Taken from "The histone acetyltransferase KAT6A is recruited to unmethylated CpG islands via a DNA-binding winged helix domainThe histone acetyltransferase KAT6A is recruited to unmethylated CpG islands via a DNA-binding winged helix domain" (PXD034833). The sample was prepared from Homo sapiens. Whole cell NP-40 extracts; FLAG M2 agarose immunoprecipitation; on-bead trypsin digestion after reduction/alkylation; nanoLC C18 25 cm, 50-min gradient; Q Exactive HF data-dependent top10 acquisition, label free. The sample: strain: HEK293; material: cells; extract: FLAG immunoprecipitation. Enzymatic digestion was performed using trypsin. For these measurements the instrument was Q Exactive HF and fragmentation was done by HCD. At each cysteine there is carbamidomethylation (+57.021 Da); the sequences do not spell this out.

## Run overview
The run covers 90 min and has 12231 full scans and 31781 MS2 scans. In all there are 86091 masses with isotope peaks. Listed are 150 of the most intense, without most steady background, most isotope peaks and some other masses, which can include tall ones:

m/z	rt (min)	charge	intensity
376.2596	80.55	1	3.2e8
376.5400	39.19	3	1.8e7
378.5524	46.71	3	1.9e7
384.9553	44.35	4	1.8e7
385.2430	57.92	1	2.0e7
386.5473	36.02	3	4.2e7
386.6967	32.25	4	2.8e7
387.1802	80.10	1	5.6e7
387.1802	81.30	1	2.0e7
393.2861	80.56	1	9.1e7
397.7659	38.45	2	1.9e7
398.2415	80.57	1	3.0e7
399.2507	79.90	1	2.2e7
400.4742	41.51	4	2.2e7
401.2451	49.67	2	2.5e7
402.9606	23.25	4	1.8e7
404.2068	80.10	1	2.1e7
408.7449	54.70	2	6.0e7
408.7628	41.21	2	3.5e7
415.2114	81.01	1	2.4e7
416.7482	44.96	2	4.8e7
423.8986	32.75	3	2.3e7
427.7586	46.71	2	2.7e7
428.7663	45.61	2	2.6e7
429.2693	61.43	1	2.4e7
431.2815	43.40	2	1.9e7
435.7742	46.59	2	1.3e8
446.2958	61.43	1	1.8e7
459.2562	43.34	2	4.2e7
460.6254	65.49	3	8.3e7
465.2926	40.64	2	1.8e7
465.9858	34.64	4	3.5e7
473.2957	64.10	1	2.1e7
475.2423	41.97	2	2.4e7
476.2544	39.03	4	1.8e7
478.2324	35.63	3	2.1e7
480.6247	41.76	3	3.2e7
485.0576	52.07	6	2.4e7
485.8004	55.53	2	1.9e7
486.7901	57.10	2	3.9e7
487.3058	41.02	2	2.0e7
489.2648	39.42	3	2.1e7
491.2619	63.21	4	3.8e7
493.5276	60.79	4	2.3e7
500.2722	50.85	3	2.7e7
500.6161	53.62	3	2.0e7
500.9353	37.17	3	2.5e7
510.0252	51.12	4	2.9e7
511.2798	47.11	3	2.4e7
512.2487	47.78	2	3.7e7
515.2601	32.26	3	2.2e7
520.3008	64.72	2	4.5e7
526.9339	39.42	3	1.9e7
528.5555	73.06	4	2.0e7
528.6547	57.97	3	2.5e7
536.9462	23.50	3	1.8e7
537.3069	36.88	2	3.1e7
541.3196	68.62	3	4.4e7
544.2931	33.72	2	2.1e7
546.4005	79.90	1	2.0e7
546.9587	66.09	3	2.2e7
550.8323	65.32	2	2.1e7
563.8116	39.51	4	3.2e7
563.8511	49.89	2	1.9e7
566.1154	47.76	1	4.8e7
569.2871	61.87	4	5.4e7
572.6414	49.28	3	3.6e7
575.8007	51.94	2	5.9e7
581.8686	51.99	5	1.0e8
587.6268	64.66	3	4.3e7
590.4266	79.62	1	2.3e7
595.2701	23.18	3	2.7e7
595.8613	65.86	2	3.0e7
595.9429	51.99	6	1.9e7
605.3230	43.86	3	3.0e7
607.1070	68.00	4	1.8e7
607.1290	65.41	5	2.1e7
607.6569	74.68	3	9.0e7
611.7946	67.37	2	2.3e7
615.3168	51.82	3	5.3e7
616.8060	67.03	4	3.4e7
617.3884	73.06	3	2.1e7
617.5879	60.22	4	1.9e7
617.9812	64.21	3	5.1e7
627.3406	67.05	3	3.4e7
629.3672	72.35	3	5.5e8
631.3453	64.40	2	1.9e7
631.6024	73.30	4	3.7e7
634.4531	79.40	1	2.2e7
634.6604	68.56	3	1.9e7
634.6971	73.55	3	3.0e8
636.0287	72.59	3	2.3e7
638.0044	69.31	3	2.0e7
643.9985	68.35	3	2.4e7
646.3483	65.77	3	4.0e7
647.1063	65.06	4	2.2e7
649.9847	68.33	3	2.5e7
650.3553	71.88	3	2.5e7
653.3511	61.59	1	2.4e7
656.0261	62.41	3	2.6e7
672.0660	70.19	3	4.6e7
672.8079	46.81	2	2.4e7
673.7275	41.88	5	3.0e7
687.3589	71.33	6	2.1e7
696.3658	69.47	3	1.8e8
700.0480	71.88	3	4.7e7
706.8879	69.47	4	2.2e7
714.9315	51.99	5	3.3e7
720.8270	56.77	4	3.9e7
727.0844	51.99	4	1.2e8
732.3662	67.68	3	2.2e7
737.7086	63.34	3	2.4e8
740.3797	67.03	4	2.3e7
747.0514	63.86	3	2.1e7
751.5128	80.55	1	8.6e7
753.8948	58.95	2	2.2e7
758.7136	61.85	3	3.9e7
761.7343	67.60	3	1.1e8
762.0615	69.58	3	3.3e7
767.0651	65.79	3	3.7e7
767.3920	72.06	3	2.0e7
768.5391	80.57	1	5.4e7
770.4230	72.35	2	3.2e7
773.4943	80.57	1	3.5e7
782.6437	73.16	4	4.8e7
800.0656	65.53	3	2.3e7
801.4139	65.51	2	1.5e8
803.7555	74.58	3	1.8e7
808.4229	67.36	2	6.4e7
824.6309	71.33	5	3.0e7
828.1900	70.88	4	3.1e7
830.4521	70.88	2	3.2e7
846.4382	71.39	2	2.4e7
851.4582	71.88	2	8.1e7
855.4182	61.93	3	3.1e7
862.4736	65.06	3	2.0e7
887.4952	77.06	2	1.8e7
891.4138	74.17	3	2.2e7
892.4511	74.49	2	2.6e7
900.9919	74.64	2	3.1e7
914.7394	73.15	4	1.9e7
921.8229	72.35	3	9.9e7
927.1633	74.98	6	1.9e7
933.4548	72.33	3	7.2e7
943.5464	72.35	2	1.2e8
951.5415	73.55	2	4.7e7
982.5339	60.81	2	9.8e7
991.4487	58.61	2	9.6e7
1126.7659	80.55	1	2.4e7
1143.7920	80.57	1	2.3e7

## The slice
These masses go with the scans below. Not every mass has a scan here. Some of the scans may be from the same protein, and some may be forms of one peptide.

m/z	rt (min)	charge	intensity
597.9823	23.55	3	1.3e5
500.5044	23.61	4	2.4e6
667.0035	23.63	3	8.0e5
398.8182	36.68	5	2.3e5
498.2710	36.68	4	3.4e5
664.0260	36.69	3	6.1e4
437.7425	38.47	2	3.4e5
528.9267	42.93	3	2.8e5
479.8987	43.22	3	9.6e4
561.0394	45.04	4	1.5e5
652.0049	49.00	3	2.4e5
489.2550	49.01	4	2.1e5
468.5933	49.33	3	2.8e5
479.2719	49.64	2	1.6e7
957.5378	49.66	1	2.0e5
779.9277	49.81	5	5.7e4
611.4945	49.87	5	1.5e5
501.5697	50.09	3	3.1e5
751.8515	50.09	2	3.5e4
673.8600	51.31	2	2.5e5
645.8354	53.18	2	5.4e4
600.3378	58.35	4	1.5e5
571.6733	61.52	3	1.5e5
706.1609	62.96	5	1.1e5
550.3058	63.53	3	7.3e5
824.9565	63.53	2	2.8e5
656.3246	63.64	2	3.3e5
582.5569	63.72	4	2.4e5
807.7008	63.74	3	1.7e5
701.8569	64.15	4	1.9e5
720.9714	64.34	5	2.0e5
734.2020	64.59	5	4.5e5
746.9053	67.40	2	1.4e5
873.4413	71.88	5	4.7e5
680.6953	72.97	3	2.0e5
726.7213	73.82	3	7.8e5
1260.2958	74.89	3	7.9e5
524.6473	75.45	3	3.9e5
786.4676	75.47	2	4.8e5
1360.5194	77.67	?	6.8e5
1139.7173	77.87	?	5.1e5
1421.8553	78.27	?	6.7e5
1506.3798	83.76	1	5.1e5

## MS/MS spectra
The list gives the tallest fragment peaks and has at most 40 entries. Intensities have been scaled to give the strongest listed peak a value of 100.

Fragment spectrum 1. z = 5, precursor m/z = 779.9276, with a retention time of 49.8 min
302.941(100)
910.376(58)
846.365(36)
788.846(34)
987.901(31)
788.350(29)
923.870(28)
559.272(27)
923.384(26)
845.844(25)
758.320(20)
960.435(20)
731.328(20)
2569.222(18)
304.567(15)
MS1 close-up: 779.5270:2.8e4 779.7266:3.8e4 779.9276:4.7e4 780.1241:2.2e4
Candidate: SIMKDLHSDDNEEESDEVEDNDNDSEMERPVNR at M+3 (prob. 55%)
From: Protein AF-9 (MLLT3, P42568), if the peptide is right
Assignments:
y(15) 2+	910.376
y(13) 2+ M+1	788.846
b(17) 2+	987.901
y(13) 2+	788.350
y(9) 2+	559.272
b(16) 2+	923.384
y(14) 2+	845.844
y(12) 2+	731.328

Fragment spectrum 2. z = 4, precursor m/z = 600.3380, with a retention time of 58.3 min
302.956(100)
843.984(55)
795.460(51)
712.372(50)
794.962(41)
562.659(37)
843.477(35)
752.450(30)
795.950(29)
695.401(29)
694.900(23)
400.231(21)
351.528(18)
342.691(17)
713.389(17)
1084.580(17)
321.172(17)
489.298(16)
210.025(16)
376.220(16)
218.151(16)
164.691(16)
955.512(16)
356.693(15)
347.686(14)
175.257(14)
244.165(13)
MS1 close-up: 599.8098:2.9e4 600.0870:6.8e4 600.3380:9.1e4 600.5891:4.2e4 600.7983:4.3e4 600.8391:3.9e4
Candidate: LAHSFRPAYRKVFLHEATVR (prob. 60%)
From: Sterol regulatory element-binding protein 2 (SREBF2, Q12772), if the peptide is right
Assignments:
b(14) 2+	843.984
y(13) 2+	795.460
y(6)	712.372
y(8)-NH3	955.512
b(6) 2+	356.693
b(6)-H2O 2+	347.686

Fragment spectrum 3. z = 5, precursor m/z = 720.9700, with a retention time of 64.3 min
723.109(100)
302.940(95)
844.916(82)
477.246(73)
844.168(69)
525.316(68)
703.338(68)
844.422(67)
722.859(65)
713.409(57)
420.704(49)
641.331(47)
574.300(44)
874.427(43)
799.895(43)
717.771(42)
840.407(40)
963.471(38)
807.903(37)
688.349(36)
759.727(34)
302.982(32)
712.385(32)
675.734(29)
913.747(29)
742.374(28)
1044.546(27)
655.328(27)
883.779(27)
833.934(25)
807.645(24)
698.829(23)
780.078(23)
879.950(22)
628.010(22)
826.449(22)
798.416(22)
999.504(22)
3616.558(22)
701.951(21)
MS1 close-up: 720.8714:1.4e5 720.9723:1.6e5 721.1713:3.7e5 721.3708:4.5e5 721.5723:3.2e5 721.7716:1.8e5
Candidate: VKKELDPDDSHLNLDETTKLLQDLHEAQAER (prob. 60%)
From: Bromodomain-containing protein 9 (BRD9, Q9H8M2), if the peptide is right
Assignments:
y(8) 2+	477.246
y(6)	703.338
b(6)	713.409
y(7) 2+	420.704
y(5)	574.300
y(7)	840.407
y(25) 3+	963.471
y(11) 2+	655.328
y(14) 2+	826.449

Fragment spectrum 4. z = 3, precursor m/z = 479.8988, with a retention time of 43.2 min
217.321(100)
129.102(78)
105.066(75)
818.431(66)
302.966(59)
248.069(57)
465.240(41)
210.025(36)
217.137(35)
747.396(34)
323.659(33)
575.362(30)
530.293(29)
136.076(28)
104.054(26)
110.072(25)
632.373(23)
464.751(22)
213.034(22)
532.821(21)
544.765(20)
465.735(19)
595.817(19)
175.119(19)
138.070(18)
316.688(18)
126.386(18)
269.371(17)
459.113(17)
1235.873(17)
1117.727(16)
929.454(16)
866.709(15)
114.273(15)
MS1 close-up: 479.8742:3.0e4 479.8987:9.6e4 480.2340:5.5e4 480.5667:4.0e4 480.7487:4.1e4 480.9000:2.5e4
Candidate: SCMLQADSEKLR (prob. 99%)
From: Arf-GAP with coiled-coil, ANK repeat and PH domain-containing protein 2 (ACAP2, Q15057) (or a close relative)
Assignments:
y(7)	818.431
b(2)	248.069
y(8)-NH3 2+	465.240
y(6)	747.396
y(9) 2+	530.293
imm. M	104.054
y(5)	632.373
y(8)-H2O 2+	464.751
y(10) 2+	595.817
y(1)	175.119
y(5) 2+	316.688
y(8)-NH3	929.454

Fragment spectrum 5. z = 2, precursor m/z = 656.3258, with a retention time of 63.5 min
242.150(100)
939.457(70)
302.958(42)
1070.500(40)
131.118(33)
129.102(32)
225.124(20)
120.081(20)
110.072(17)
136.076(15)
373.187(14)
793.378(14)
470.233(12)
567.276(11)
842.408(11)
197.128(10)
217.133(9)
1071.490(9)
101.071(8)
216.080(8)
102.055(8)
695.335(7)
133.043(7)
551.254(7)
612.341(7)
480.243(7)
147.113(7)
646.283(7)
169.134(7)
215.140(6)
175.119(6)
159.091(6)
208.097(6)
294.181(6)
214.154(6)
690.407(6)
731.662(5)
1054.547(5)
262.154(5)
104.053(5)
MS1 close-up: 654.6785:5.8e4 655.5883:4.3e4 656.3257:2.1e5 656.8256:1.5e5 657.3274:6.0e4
Candidate: LQMPFQSGEFK (prob. 99%)
From: DNA-directed RNA polymerase, mitochondrial (POLRMT, O00411)
Assignments:
b(2)	242.150
y(8)	939.457
y(9)	1070.500
y(1)-H2O	129.102
b(2)-NH3	225.124
imm. F	120.081
b(3)	373.187
y(8) 2+	470.233
y(5)	567.276
y(7)	842.408
imm. Q	101.071
imm. E	102.055
y(6)	695.335
y(4)	480.243
y(1)	147.113
int PFQSGE	646.283
y(2)	294.181
a(2)	214.154
imm. M	104.053

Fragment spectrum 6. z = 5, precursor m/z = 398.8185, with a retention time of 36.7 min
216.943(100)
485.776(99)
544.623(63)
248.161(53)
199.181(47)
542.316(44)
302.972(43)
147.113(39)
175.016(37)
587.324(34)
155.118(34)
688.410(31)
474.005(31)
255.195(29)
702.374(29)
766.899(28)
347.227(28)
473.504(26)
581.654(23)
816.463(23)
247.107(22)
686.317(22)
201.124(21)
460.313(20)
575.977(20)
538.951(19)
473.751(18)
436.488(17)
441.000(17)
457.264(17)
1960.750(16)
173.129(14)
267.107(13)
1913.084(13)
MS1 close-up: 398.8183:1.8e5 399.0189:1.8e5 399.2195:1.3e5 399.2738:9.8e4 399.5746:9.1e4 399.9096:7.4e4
Candidate: VMKVEDREGPSSSKLVTK (prob. 90%)
From: Protein deacetylase HDAC6 (HDAC6, Q9UBN7)
Assignments:
y(15) 3+	544.623
y(2)	248.161
y(1)	147.113
b(5)	587.324
y(13) 2+	702.374
y(14) 2+	766.899
y(3)	347.227
y(4)	460.313

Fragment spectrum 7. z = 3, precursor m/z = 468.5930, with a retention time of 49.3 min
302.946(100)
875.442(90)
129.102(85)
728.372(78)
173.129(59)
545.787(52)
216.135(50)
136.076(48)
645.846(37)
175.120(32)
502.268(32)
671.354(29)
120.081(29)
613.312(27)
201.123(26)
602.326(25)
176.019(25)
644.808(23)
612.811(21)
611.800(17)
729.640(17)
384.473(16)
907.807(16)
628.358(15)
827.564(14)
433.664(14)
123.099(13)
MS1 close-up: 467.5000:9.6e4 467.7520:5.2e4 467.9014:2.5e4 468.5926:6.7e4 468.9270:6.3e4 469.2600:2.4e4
Candidate: LSISKFGPGDQVR (prob. 99%)
From: Arf-GAP with coiled-coil, ANK repeat and PH domain-containing protein 2 (ACAP2, Q15057)
Assignments:
y(8)	875.442
y(7)	728.372
a(2)	173.129
y(10) 2+	545.787
int SK	216.135
y(12) 2+	645.846
y(1)	175.120
y(9) 2+	502.268
y(6)	671.354
imm. F	120.081
b(2)	201.123
y(11) 2+	602.326

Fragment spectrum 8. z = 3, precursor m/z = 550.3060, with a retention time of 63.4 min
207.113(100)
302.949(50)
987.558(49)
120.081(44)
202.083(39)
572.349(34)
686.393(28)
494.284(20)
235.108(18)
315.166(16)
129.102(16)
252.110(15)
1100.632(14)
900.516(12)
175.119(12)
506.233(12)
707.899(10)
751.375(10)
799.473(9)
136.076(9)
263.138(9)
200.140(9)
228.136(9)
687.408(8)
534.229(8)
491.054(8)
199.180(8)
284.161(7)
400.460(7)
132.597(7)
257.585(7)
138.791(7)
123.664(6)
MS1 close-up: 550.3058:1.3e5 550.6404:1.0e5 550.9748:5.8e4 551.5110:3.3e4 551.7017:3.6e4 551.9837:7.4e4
Candidate: SFSNIISTLNPTAKR (prob. 99%)
From: Glutaminyl-peptide cyclotransferase (QPCT, Q16769)
Assignments:
a(2)	207.113
y(9)	987.558
imm. F	120.081
int SN	202.083
y(5)	572.349
y(6)	686.393
y(9) 2+	494.284
b(2)	235.108
int SNI	315.166
y(10)	1100.632
y(8)	900.516
y(1)	175.119
y(13) 2+	707.899
y(7)	799.473
int AK	200.140
int NI	228.136

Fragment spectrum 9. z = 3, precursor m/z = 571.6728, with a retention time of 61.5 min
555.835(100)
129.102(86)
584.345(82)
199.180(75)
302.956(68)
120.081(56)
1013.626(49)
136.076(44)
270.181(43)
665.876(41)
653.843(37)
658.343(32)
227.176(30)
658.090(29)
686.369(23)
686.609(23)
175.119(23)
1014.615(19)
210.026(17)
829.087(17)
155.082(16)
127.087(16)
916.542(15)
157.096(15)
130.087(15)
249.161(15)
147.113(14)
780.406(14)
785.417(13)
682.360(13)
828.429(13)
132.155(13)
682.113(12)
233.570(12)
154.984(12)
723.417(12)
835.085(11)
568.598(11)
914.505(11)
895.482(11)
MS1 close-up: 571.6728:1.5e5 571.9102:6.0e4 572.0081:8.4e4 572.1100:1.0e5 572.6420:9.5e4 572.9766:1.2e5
Candidate: GVLLYGPPGTGKTLLAR (prob. 99%)
From: 26S proteasome regulatory subunit 8 (PSMC5, P62195)
Assignments:
y(11) 2+	555.835
a(2)	129.102
y(12) 2+	584.345
int LL-CO	199.180
imm. Y	136.076
b(3)	270.181
y(13) 2+	665.876
int LL	227.176
y(1)	175.119
int GP	155.082
int GP-CO	127.087
b(2)	157.096

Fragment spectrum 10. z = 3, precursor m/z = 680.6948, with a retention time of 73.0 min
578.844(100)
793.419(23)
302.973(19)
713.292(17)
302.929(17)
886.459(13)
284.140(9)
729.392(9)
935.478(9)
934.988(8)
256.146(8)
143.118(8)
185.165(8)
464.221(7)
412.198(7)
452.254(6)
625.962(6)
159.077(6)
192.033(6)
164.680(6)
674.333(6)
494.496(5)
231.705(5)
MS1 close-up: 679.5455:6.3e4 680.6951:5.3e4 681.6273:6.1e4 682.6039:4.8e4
Candidate: GLPWQGEDPRSLLQSLSR at M+1 (prob. 90%)
From: Unconventional myosin-IXb (MYO9B, Q13459)
Assignments:
y(10) 2+	578.844
y(14) 2+	793.419
int PWQGED	713.292
y(15) 2+	886.459
int PW	284.140
y(13) 2+	729.392
y(16) 2+	934.988
int PW-CO	256.146
a(2)	143.118
int PWQ	412.198

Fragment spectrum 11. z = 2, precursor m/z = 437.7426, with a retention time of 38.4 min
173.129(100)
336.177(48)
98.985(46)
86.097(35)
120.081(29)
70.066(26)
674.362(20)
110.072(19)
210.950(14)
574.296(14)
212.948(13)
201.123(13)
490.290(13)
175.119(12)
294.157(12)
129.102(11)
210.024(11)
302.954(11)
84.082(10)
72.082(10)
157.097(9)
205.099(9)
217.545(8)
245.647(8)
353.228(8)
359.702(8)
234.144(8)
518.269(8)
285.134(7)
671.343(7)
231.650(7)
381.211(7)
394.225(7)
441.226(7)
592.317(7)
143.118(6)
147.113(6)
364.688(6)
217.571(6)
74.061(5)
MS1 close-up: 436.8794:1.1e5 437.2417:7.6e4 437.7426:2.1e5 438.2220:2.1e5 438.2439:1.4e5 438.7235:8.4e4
Candidate: SLGVHFSK (prob. 99%)
From: Arf-GAP with coiled-coil, ANK repeat and PH domain-containing protein 2 (ACAP2, Q15057) (or a close relative)
Assignments:
a(2)	173.129
imm. L/I	86.097
imm. F	120.081
y(6)	674.362
imm. H	110.072
b(2)	201.123
int GVH	294.157
y(1)-H2O	129.102
imm. K-NH3	84.082
imm. V	72.082
int GV	157.097
y(2)	234.144
y(4)	518.269
int HF	285.134
y(3)	381.211
y(7) 2+	394.225
y(1)	147.113
b(7) 2+	364.688

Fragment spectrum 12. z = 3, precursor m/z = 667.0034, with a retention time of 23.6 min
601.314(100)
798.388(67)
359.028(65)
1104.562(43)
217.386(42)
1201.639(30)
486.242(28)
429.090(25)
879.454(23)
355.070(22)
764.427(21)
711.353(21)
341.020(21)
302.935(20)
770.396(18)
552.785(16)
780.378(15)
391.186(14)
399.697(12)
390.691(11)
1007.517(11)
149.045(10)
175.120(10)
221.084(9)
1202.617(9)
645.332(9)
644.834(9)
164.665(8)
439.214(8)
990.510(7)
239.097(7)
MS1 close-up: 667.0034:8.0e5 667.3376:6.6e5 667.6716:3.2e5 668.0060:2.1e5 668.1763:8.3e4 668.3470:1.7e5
Candidate: SRQNPQSPPQDSSVTSKR (prob. 90%)
From: Protein deacetylase HDAC6 (HDAC6, Q9UBN7)
Assignments:
y(11) 2+	601.314
b(7)	798.388
y(10)	1104.562
b(4)	486.242
y(8)	879.454
y(7)	764.427
b(6)	711.353
a(7)	770.396
y(10) 2+	552.785
b(7)-H2O	780.378
b(7)-NH3 2+	391.186
b(7) 2+	399.697
b(7)-H2O 2+	390.691
y(9)	1007.517
y(1)	175.120
y(12) 2+ M+1	645.332
y(12) 2+	644.834
b(8)-H2O 2+	439.214

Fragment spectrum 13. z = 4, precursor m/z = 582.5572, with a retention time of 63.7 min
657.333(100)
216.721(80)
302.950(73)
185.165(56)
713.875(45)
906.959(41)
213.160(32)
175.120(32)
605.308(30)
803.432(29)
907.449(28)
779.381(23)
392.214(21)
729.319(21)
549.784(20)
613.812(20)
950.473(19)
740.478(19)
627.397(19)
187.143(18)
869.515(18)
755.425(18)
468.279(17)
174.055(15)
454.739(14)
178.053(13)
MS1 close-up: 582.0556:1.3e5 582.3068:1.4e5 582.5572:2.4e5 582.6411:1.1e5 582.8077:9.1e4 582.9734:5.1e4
Candidate: LVAAASPSAMLSQSLDLSDRHR at M+2 (prob. 99%)
From: Unconventional myosin-IXb (MYO9B, Q13459)
Assignments:
y(11) 2+	657.333
a(2)	185.165
y(12) 2+	713.875
y(16) 2+	906.959
b(2)	213.160
y(1)	175.120
y(10)-NH3 2+	605.308
y(6) 2+	392.214
y(9) 2+	549.784
y(10) 2+	613.812
y(17) 2+	950.473
y(3)	468.279

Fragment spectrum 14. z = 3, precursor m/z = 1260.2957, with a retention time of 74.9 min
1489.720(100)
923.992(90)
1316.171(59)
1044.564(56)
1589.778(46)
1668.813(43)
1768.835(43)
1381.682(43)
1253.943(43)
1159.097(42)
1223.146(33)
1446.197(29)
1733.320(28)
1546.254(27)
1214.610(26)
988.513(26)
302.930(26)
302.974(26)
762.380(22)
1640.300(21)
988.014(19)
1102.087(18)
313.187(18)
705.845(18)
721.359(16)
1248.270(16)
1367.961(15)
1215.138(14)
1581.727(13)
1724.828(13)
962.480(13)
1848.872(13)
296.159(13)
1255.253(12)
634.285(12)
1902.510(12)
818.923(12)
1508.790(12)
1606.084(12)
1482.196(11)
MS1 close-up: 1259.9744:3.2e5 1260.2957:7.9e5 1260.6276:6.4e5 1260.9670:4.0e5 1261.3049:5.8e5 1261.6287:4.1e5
Candidate: QIAEGTSISEMWQNDLQPLLIERYPGSPGSYAAR at M+1 (prob. 90%) or Q[+0.9840]IAEGTSISEMWQNDLQPLLIERYPGSPGSYAAR (prob. 5%)
Deamidation and a 13C precursor both add about 1 Da.
From: Glutaminyl-peptide cyclotransferase (QPCT, Q16769)
Assignments (first sequence):
y(26) 2+	1489.720
y(17) 2+	923.992
y(23) 2+	1316.171
y(19) 2+	1044.564
y(28) 2+	1589.778
y(30) 2+	1668.813
y(32) 2+	1768.835
y(24) 2+	1381.682
precursor-H2O 3+	1253.943
y(21) 2+	1159.097
y(22) 2+	1223.146
y(25) 2+	1446.197
y(31) 2+	1733.320
y(27) 2+	1546.254
y(22)-NH3 2+	1214.610
y(18) 2+ M+1	988.513
y(14) 2+	762.380
y(29) 2+	1640.300
y(18) 2+	988.014
y(20) 2+	1102.087
b(3)	313.187
y(13) 2+	705.845
y(7)	721.359
y(31)-NH3 2+	1724.828
y(10)	962.480
b(3)-NH3	296.159
y(15) 2+	818.923

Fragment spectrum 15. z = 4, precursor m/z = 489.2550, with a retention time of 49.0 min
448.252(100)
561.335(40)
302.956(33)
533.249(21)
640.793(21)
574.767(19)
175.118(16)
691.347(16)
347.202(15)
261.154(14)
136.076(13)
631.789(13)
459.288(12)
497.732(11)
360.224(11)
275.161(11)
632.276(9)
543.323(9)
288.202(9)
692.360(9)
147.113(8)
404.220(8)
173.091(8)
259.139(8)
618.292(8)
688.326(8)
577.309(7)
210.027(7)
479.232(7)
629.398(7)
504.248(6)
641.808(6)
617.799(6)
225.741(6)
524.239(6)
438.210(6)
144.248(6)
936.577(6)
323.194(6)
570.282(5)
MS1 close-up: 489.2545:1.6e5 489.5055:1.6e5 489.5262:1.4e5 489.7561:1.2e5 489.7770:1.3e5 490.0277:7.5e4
Candidate: NKQHEVEEATNILTATR (prob. 90%)
From: Arf-GAP with coiled-coil, ANK repeat and PH domain-containing protein 2 (ACAP2, Q15057)
Assignments:
y(4)	448.252
y(5)	561.335
b(9) 2+	533.249
b(11) 2+	640.793
b(10)-H2O 2+	574.767
y(1)	175.118
y(3)	347.202
b(11)-H2O 2+	631.789
b(8) 2+	497.732
b(11)-NH3 2+	632.276
y(5)-H2O	543.323
int AT	173.091
y(2)-NH3	259.139
b(12)-H2O 2+	688.326
b(9)-H2O 2+	524.239

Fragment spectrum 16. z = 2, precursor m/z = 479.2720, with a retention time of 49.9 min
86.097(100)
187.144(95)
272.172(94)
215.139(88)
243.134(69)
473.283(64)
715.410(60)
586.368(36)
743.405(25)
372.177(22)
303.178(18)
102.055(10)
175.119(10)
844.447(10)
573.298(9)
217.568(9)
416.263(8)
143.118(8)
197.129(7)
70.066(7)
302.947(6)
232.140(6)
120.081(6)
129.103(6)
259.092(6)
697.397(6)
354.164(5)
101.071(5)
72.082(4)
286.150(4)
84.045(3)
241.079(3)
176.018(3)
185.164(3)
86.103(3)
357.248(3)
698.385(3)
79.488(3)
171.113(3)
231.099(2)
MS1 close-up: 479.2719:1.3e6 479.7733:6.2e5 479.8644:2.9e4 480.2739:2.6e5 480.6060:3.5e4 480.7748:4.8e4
Candidate: LEELGLAGR (prob. 99%)
From: Protein deacetylase HDAC6 (HDAC6, Q9UBN7)
Assignments:
imm. L/I	86.097
a(2)	215.139
b(2)	243.134
y(5)	473.283
y(7)	715.410
y(6)	586.368
b(3)	372.177
y(3)	303.178
imm. E	102.055
y(1)	175.119
y(8)	844.447
y(4)	416.263
int LG-CO	143.118
y(2)	232.140
int EE	259.092
y(7)-H2O	697.397
b(3)-H2O	354.164
y(3)-NH3	286.150
imm. E-H2O	84.045
y(7)-NH3	698.385
int LG	171.113
int EE-CO	231.099

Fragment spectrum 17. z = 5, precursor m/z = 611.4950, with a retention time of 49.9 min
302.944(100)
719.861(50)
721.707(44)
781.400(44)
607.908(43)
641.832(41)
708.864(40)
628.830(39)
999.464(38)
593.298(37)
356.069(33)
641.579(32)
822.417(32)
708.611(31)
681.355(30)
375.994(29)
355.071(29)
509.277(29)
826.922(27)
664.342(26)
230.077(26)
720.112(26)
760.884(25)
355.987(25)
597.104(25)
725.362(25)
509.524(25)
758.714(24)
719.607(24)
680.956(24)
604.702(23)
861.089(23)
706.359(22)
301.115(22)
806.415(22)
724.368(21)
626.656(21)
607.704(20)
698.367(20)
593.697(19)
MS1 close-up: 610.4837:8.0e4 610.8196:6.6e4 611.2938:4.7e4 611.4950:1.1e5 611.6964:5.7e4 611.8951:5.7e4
Candidate: AGGDATDSSQTALDNKASLLHSMPTHSSPR at M+1 (prob. 90%)
From: CLIP-associating protein 2 (CLASP2, O75122)
Assignments:
y(20) 3+	721.707
y(7)	781.400
y(9)	999.464
y(23) 3+	822.417
y(18) 3+	664.342
int GGD	230.077
y(14) 2+	760.884
y(13) 2+	725.362
b(4)	301.115
y(17) 3+	626.656

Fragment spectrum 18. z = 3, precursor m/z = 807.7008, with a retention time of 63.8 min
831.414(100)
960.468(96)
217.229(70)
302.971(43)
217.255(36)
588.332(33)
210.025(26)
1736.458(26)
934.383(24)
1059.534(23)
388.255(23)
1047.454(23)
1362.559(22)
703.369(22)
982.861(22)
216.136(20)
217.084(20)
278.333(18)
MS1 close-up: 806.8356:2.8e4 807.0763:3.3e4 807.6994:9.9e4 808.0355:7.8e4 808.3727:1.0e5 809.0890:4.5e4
Candidate: SKSNDSEEGLEDAVEGADEALQK (prob. 90%)
From: T-complex protein 11-like protein 1 (TCP11L1, Q9NUJ3)
Assignments:
y(8)	831.414
y(9)	960.468
y(5)	588.332
b(9)	934.383
y(10)	1059.534
y(3)	388.255
b(10)	1047.454
b(13)	1362.559
y(6)	703.369
b(2)	216.136
int SE	217.084

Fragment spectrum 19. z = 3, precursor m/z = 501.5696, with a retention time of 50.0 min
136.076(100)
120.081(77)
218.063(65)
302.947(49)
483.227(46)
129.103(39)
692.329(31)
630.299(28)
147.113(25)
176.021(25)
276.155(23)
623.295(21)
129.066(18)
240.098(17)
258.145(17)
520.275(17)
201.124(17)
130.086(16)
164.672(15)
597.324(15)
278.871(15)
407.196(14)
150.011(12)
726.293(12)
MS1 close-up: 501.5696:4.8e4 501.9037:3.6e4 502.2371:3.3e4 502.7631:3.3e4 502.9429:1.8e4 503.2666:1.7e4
Candidate: EQSRFYGDLMEK (prob. 99%)
From: Probable ATP-dependent RNA helicase DDX23 (DDX23, Q9BUQ8)
Assignments:
imm. Y	136.076
imm. F	120.081
b(4)-H2O	483.227
y(1)-H2O	129.103
y(6)	692.329
b(5)-H2O	630.299
y(1)	147.113
y(2)	276.155
y(10) 2+	623.295
b(2)-H2O	240.098
y(2)-H2O	258.145
y(4)	520.275
y(1)-NH3	130.086
y(3)	407.196

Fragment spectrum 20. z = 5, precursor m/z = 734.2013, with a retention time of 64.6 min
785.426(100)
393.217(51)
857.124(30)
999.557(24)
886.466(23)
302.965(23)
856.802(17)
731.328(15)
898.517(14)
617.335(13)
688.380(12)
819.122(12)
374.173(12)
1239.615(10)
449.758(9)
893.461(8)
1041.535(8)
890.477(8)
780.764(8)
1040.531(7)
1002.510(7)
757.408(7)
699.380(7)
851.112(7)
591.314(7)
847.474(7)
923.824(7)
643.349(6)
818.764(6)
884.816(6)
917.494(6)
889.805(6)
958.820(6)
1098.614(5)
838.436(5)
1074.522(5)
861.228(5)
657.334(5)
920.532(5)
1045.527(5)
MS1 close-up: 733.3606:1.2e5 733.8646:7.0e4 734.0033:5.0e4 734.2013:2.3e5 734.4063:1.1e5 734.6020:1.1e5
Candidate: unidentified

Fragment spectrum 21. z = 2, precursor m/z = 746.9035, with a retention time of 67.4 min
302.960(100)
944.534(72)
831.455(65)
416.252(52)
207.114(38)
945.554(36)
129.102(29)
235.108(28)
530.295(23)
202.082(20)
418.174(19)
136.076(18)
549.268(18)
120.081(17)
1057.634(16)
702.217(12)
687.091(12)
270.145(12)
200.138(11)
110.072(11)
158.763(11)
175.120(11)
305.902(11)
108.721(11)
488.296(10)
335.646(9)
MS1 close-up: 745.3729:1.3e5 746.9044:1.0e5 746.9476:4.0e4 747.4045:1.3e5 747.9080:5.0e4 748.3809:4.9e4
Against scan 8, this peptide measures about 156.10 Da lighter. Shared peaks include that scan's b(2). Moved by the same mass: scan 8's y(5) to 416.252 (y(4) here), y(6) to 530.295 (y(5) here), y(9) to 831.455 (y(8) here), y(10) to 944.534 (y(9) here).
Candidate: SFSNIISTLNPTAK (prob. 90%)
From: Glutaminyl-peptide cyclotransferase (QPCT, Q16769)
Assignments:
y(9)	944.534
y(8)	831.455
y(4)	416.252
a(2)	207.114
y(1)-H2O	129.102
b(2)	235.108
y(5)	530.295
int SN	202.082
b(4)-H2O	418.174
b(5)	549.268
imm. F	120.081
y(10)	1057.634
int PTA	270.145
y(2)-H2O	200.138

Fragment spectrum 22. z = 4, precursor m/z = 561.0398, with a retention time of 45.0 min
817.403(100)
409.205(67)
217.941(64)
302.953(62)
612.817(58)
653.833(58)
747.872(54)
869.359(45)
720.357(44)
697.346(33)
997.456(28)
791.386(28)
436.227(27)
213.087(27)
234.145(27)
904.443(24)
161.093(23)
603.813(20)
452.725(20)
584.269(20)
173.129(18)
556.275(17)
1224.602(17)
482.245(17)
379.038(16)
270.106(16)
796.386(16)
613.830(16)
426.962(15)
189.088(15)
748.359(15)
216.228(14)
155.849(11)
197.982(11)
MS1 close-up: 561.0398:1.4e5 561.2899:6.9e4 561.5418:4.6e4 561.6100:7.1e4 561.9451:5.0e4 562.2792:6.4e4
Candidate: KKPGDASSLPDAGLSPGSQVDSK (prob. 60%)
From: Unconventional myosin-IXb (MYO9B, Q13459), if the peptide is right
Assignments:
y(8)	817.403
y(8) 2+	409.205
b(13) 2+	612.817
y(7)	720.357
y(2)	234.145
y(9)	904.443
b(13)-H2O 2+	603.813
y(9) 2+	452.725
int PGSQVD	584.269
b(13)	1224.602

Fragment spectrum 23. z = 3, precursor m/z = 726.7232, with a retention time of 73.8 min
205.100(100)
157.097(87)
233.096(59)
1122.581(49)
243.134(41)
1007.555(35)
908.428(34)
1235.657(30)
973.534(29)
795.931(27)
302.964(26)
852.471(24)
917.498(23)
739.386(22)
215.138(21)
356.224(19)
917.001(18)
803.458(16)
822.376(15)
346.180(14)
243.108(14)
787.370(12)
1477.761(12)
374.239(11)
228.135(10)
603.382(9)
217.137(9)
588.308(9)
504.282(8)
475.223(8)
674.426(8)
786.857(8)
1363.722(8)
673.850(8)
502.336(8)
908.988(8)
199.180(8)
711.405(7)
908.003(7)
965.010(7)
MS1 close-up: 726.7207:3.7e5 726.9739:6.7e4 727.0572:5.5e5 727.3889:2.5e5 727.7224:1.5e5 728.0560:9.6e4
Candidate: TMLELLNQLDGFEATKNIK (prob. 99%)
From: 26S proteasome regulatory subunit 8 (PSMC5, P62195)
Assignments:
a(2)	205.100
b(2)	233.096
y(10)	1122.581
int LE	243.134
y(9)	1007.555
y(11)	1235.657
y(17) 2+	973.534
y(14) 2+	795.931
y(15) 2+	852.471
y(16) 2+ M+1	917.498
y(13) 2+	739.386
int LE-CO	215.138
y(16) 2+	917.001
y(7)	803.458
b(3)	346.180
int NQ	243.108
y(13)	1477.761
y(3)	374.239
int LN	228.135
y(5)	603.382
b(5)	588.308
y(9) 2+	504.282
b(4)	475.223
y(6)	674.426
y(12)	1363.722
y(12)-NH3 2+	673.850
y(4)	502.336
y(17)-NH3 2+	965.010

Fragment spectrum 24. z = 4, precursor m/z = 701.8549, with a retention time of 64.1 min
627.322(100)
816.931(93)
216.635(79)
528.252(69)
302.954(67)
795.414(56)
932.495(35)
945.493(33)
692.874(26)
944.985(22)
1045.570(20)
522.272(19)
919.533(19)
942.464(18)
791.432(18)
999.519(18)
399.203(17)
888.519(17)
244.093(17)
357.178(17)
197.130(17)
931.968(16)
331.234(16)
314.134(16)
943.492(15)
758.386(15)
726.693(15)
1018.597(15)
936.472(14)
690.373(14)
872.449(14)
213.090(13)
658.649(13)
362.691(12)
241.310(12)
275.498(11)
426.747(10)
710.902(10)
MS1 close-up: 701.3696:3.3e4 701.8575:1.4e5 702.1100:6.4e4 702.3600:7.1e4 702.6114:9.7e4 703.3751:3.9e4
Candidate: NRQEVPAFTEPDTTAEVKTPFDLAK (prob. 99%)
From: Activating signal cointegrator 1 (TRIP4, Q15650)
Assignments:
b(5)	627.322
y(15) 2+	816.931
b(4)	528.252
b(7)	795.414
b(9) 2+	522.272
y(8)	919.533
y(7)	791.432
b(3)	399.203
int QEV	357.178
int VP	197.130
y(17) 2+	931.968
y(3)	331.234
int PDT	314.134
y(20) 3+	726.693
y(9)	1018.597
y(6)	690.373
y(16)-H2O 2+	872.449
b(6) 2+	362.691

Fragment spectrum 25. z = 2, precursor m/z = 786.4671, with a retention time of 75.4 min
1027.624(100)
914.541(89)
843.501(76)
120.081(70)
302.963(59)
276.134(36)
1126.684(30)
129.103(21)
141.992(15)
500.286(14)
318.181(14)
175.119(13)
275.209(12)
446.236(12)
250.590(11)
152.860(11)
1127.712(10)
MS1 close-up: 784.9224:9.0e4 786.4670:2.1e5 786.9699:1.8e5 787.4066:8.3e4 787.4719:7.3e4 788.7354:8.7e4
Candidate: FQAVVALAVGR[+14.0157]LADK (prob. 85%)
From: Condensin complex subunit 1 (NCAPD2, Q15021)
Assignments:
y(10)	1027.624
y(8)	843.501
imm. F	120.081
b(2)	276.134
b(11)	1126.684
y(1)-H2O	129.103
b(4)	446.236

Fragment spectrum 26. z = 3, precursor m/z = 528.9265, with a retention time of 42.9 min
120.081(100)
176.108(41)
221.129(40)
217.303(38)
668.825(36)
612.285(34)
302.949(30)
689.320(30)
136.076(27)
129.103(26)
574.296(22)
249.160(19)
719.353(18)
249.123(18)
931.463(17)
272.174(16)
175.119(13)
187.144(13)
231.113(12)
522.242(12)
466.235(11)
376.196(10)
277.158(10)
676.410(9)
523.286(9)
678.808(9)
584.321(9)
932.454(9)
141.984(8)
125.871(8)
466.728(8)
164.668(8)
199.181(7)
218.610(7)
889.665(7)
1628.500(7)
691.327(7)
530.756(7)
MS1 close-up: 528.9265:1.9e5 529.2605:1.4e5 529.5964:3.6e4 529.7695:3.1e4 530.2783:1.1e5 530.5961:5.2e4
Candidate: FTLYENKDSTNPR (prob. 99%)
From: DNA-directed RNA polymerase I subunit RPA49 (POLR1E, Q9GZS1)
Assignments:
imm. F	120.081
a(2)	221.129
y(11) 2+	668.825
y(10) 2+	612.285
y(6)	689.320
imm. Y	136.076
y(5)	574.296
int LY-CO	249.160
y(12) 2+	719.353
b(2)	249.123
y(8)	931.463
y(2)	272.174
y(1)	175.119
b(2)-H2O	231.113
y(9)-NH3 2+	522.242
y(8) 2+	466.235
int LY	277.158
y(9) 2+	530.756

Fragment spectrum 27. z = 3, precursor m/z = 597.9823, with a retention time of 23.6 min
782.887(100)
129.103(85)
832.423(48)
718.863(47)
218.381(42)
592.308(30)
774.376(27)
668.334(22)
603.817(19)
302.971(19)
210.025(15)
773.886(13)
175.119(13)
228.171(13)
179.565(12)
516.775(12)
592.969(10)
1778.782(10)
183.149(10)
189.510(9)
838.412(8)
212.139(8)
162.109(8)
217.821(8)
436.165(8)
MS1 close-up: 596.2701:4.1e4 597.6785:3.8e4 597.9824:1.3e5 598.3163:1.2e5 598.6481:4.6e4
Candidate: KVQTESSTGSVGSNRVR (prob. 90%)
From: Protein pelota homolog (PELO, Q9BRX2)
Assignments:
y(15) 2+	782.887
y(16) 2+	832.423
y(14) 2+	718.863
precursor-NH3 3+	592.308
y(15)-NH3 2+	774.376
y(13) 2+	668.334
y(12) 2+	603.817
y(15)-H2O 2+	773.886
y(1)	175.119
b(2)	228.171

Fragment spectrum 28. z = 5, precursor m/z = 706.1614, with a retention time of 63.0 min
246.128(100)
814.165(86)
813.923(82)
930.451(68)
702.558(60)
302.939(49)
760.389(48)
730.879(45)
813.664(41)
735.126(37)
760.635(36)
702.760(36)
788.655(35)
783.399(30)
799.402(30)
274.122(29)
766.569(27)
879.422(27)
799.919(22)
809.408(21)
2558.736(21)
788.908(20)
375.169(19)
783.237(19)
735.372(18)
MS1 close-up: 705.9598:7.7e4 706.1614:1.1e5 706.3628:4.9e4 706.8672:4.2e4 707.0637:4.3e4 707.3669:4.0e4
Candidate: CLTLTPRPATEAELLTCHSAEYVGHLRATEK at M+2 (prob. 60%)
From: Protein deacetylase HDAC6 (HDAC6, Q9UBN7), if the peptide is right
Assignments:
a(2)	246.128
y(13) 2+	730.879
y(14) 2+	799.402
b(2)	274.122
y(15) 2+	879.422
b(3)	375.169

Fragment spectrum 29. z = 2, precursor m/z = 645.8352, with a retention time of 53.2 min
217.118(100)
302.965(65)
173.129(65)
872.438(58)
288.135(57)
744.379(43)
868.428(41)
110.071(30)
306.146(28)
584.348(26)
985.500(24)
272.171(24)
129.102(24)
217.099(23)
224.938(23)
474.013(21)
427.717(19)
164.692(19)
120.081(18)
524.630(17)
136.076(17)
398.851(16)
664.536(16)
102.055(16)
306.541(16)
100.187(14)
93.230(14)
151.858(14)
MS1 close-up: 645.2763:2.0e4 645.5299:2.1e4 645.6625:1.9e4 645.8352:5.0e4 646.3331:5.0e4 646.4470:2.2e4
Candidate: FSAIQCAAAVPR (prob. 90%)
From: DNA polymerase delta subunit 3 (POLD3, Q15054)
Assignments:
y(8)	872.438
b(3)-H2O	288.135
y(7)	744.379
b(3)	306.146
y(6)	584.348
y(2)	272.171
b(2)-H2O	217.099
imm. F	120.081

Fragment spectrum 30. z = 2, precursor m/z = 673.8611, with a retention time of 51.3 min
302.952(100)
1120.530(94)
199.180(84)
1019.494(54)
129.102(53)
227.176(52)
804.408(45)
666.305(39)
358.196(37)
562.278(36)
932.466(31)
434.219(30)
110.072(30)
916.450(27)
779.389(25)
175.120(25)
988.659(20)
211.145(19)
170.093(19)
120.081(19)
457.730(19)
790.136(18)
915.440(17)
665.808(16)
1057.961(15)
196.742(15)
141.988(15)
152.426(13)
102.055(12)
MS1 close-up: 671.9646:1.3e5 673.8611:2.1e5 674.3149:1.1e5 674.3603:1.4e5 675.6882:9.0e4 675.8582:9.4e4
Candidate: LLTSQELQMQR (prob. 99%)
From: Probable helicase senataxin (SETX, Q7Z333)
Assignments:
a(2)	199.180
y(8)	1019.494
b(2)	227.176
y(6)	804.408
y(4)	562.278
y(7)	932.466
y(3)	434.219
y(1)	175.120
y(7)-H2O 2+	457.730
y(7)-NH3	915.440
imm. E	102.055

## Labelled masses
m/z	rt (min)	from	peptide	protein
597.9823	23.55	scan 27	KVQTESSTGSVGSNRVR	PELO
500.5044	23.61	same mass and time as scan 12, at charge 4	SRQNPQSPPQDSSVTSKR	HDAC6
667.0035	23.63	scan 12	SRQNPQSPPQDSSVTSKR	HDAC6
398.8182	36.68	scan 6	VMKVEDREGPSSSKLVTK	HDAC6
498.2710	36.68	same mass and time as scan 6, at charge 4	VMKVEDREGPSSSKLVTK	HDAC6
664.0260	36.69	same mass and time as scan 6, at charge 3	VMKVEDREGPSSSKLVTK	HDAC6
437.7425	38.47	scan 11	SLGVHFSK	ACAP2 (or a close relative)
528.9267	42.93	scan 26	FTLYENKDSTNPR	POLR1E
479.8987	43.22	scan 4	SCMLQADSEKLR	ACAP2 (or a close relative)
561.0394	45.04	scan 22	KKPGDASSLPDAGLSPGSQVDSK (uncertain)	MYO9B, if the peptide is right
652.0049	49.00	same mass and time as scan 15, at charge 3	NKQHEVEEATNILTATR	ACAP2
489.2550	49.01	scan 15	NKQHEVEEATNILTATR	ACAP2
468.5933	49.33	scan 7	LSISKFGPGDQVR	ACAP2
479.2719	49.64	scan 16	LEELGLAGR	HDAC6
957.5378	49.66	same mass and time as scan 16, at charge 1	LEELGLAGR	HDAC6
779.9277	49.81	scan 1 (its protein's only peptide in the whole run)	SIMKDLHSDDNEEESDEVEDNDNDSEMERPVNR at M+3 (uncertain)	MLLT3, if the peptide is right (rests on one peptide)
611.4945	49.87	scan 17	AGGDATDSSQTALDNKASLLHSMPTHSSPR at M+1	CLASP2
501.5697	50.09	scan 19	EQSRFYGDLMEK	DDX23
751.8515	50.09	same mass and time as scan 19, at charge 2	EQSRFYGDLMEK	DDX23
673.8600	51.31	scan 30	LLTSQELQMQR	SETX
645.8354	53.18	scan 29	FSAIQCAAAVPR	POLD3
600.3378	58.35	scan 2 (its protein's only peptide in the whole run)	LAHSFRPAYRKVFLHEATVR (uncertain)	SREBF2, if the peptide is right (rests on one peptide)
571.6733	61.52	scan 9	GVLLYGPPGTGKTLLAR	PSMC5
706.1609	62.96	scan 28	CLTLTPRPATEAELLTCHSAEYVGHLRATEK at M+2 (uncertain)	HDAC6, if the peptide is right
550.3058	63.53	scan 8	SFSNIISTLNPTAKR	QPCT
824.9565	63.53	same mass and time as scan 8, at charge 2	SFSNIISTLNPTAKR	QPCT
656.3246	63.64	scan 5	LQMPFQSGEFK	POLRMT
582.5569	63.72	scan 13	LVAAASPSAMLSQSLDLSDRHR at M+2	MYO9B
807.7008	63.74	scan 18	SKSNDSEEGLEDAVEGADEALQK	TCP11L1
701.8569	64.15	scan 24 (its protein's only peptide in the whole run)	NRQEVPAFTEPDTTAEVKTPFDLAK	TRIP4 (rests on one peptide)
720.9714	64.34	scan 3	VKKELDPDDSHLNLDETTKLLQDLHEAQAER (uncertain)	BRD9, if the peptide is right
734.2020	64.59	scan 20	not assigned	-
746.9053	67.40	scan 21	SFSNIISTLNPTAK	QPCT
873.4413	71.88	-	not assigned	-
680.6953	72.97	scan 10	GLPWQGEDPRSLLQSLSR at M+1	MYO9B
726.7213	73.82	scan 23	TMLELLNQLDGFEATKNIK	PSMC5
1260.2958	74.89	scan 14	QIAEGTSISEMWQNDLQPLLIERYPGSPGSYAAR at M+1	QPCT
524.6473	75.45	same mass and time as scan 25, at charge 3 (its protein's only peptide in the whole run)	FQAVVALAVGR[+14.0157]LADK	NCAPD2 (rests on one peptide)
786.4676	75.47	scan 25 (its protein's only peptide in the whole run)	FQAVVALAVGR[+14.0157]LADK	NCAPD2 (rests on one peptide)
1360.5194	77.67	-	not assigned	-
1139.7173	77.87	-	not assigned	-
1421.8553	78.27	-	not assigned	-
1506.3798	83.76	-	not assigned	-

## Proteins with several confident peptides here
- Scans 4, 7, 11 and 15: 4 peptides of Arf-GAP with coiled-coil, ANK repeat and PH domain-containing protein 2 (ACAP2, Q15057). These scans cover residues 147-163, 338-349, 443-450 and 539-551 of its 778 residues. 2 of the peptides could also come from a close relative.
- Scans 6, 12 and 16: 3 peptides of Protein deacetylase HDAC6 (HDAC6, Q9UBN7). These scans cover residues 16-33, 514-522 and 836-853 of its 1215 residues. Scan 28 may belong here too.
- Scans 8, 14 and 21: 3 peptides of Glutaminyl-peptide cyclotransferase (QPCT, Q16769). These scans cover residues 55-88 and 119-133 of its 361 residues.
- Scans 9 and 23: 2 peptides of 26S proteasome regulatory subunit 8 (PSMC5, P62195). These scans cover residues 185-201 and 272-290 of its 406 residues.
- Scans 10 and 13: 2 peptides of Unconventional myosin-IXb (MYO9B, Q13459). These scans cover residues 752-769 and 1318-1339 of its 2157 residues. Scan 22 may belong here too.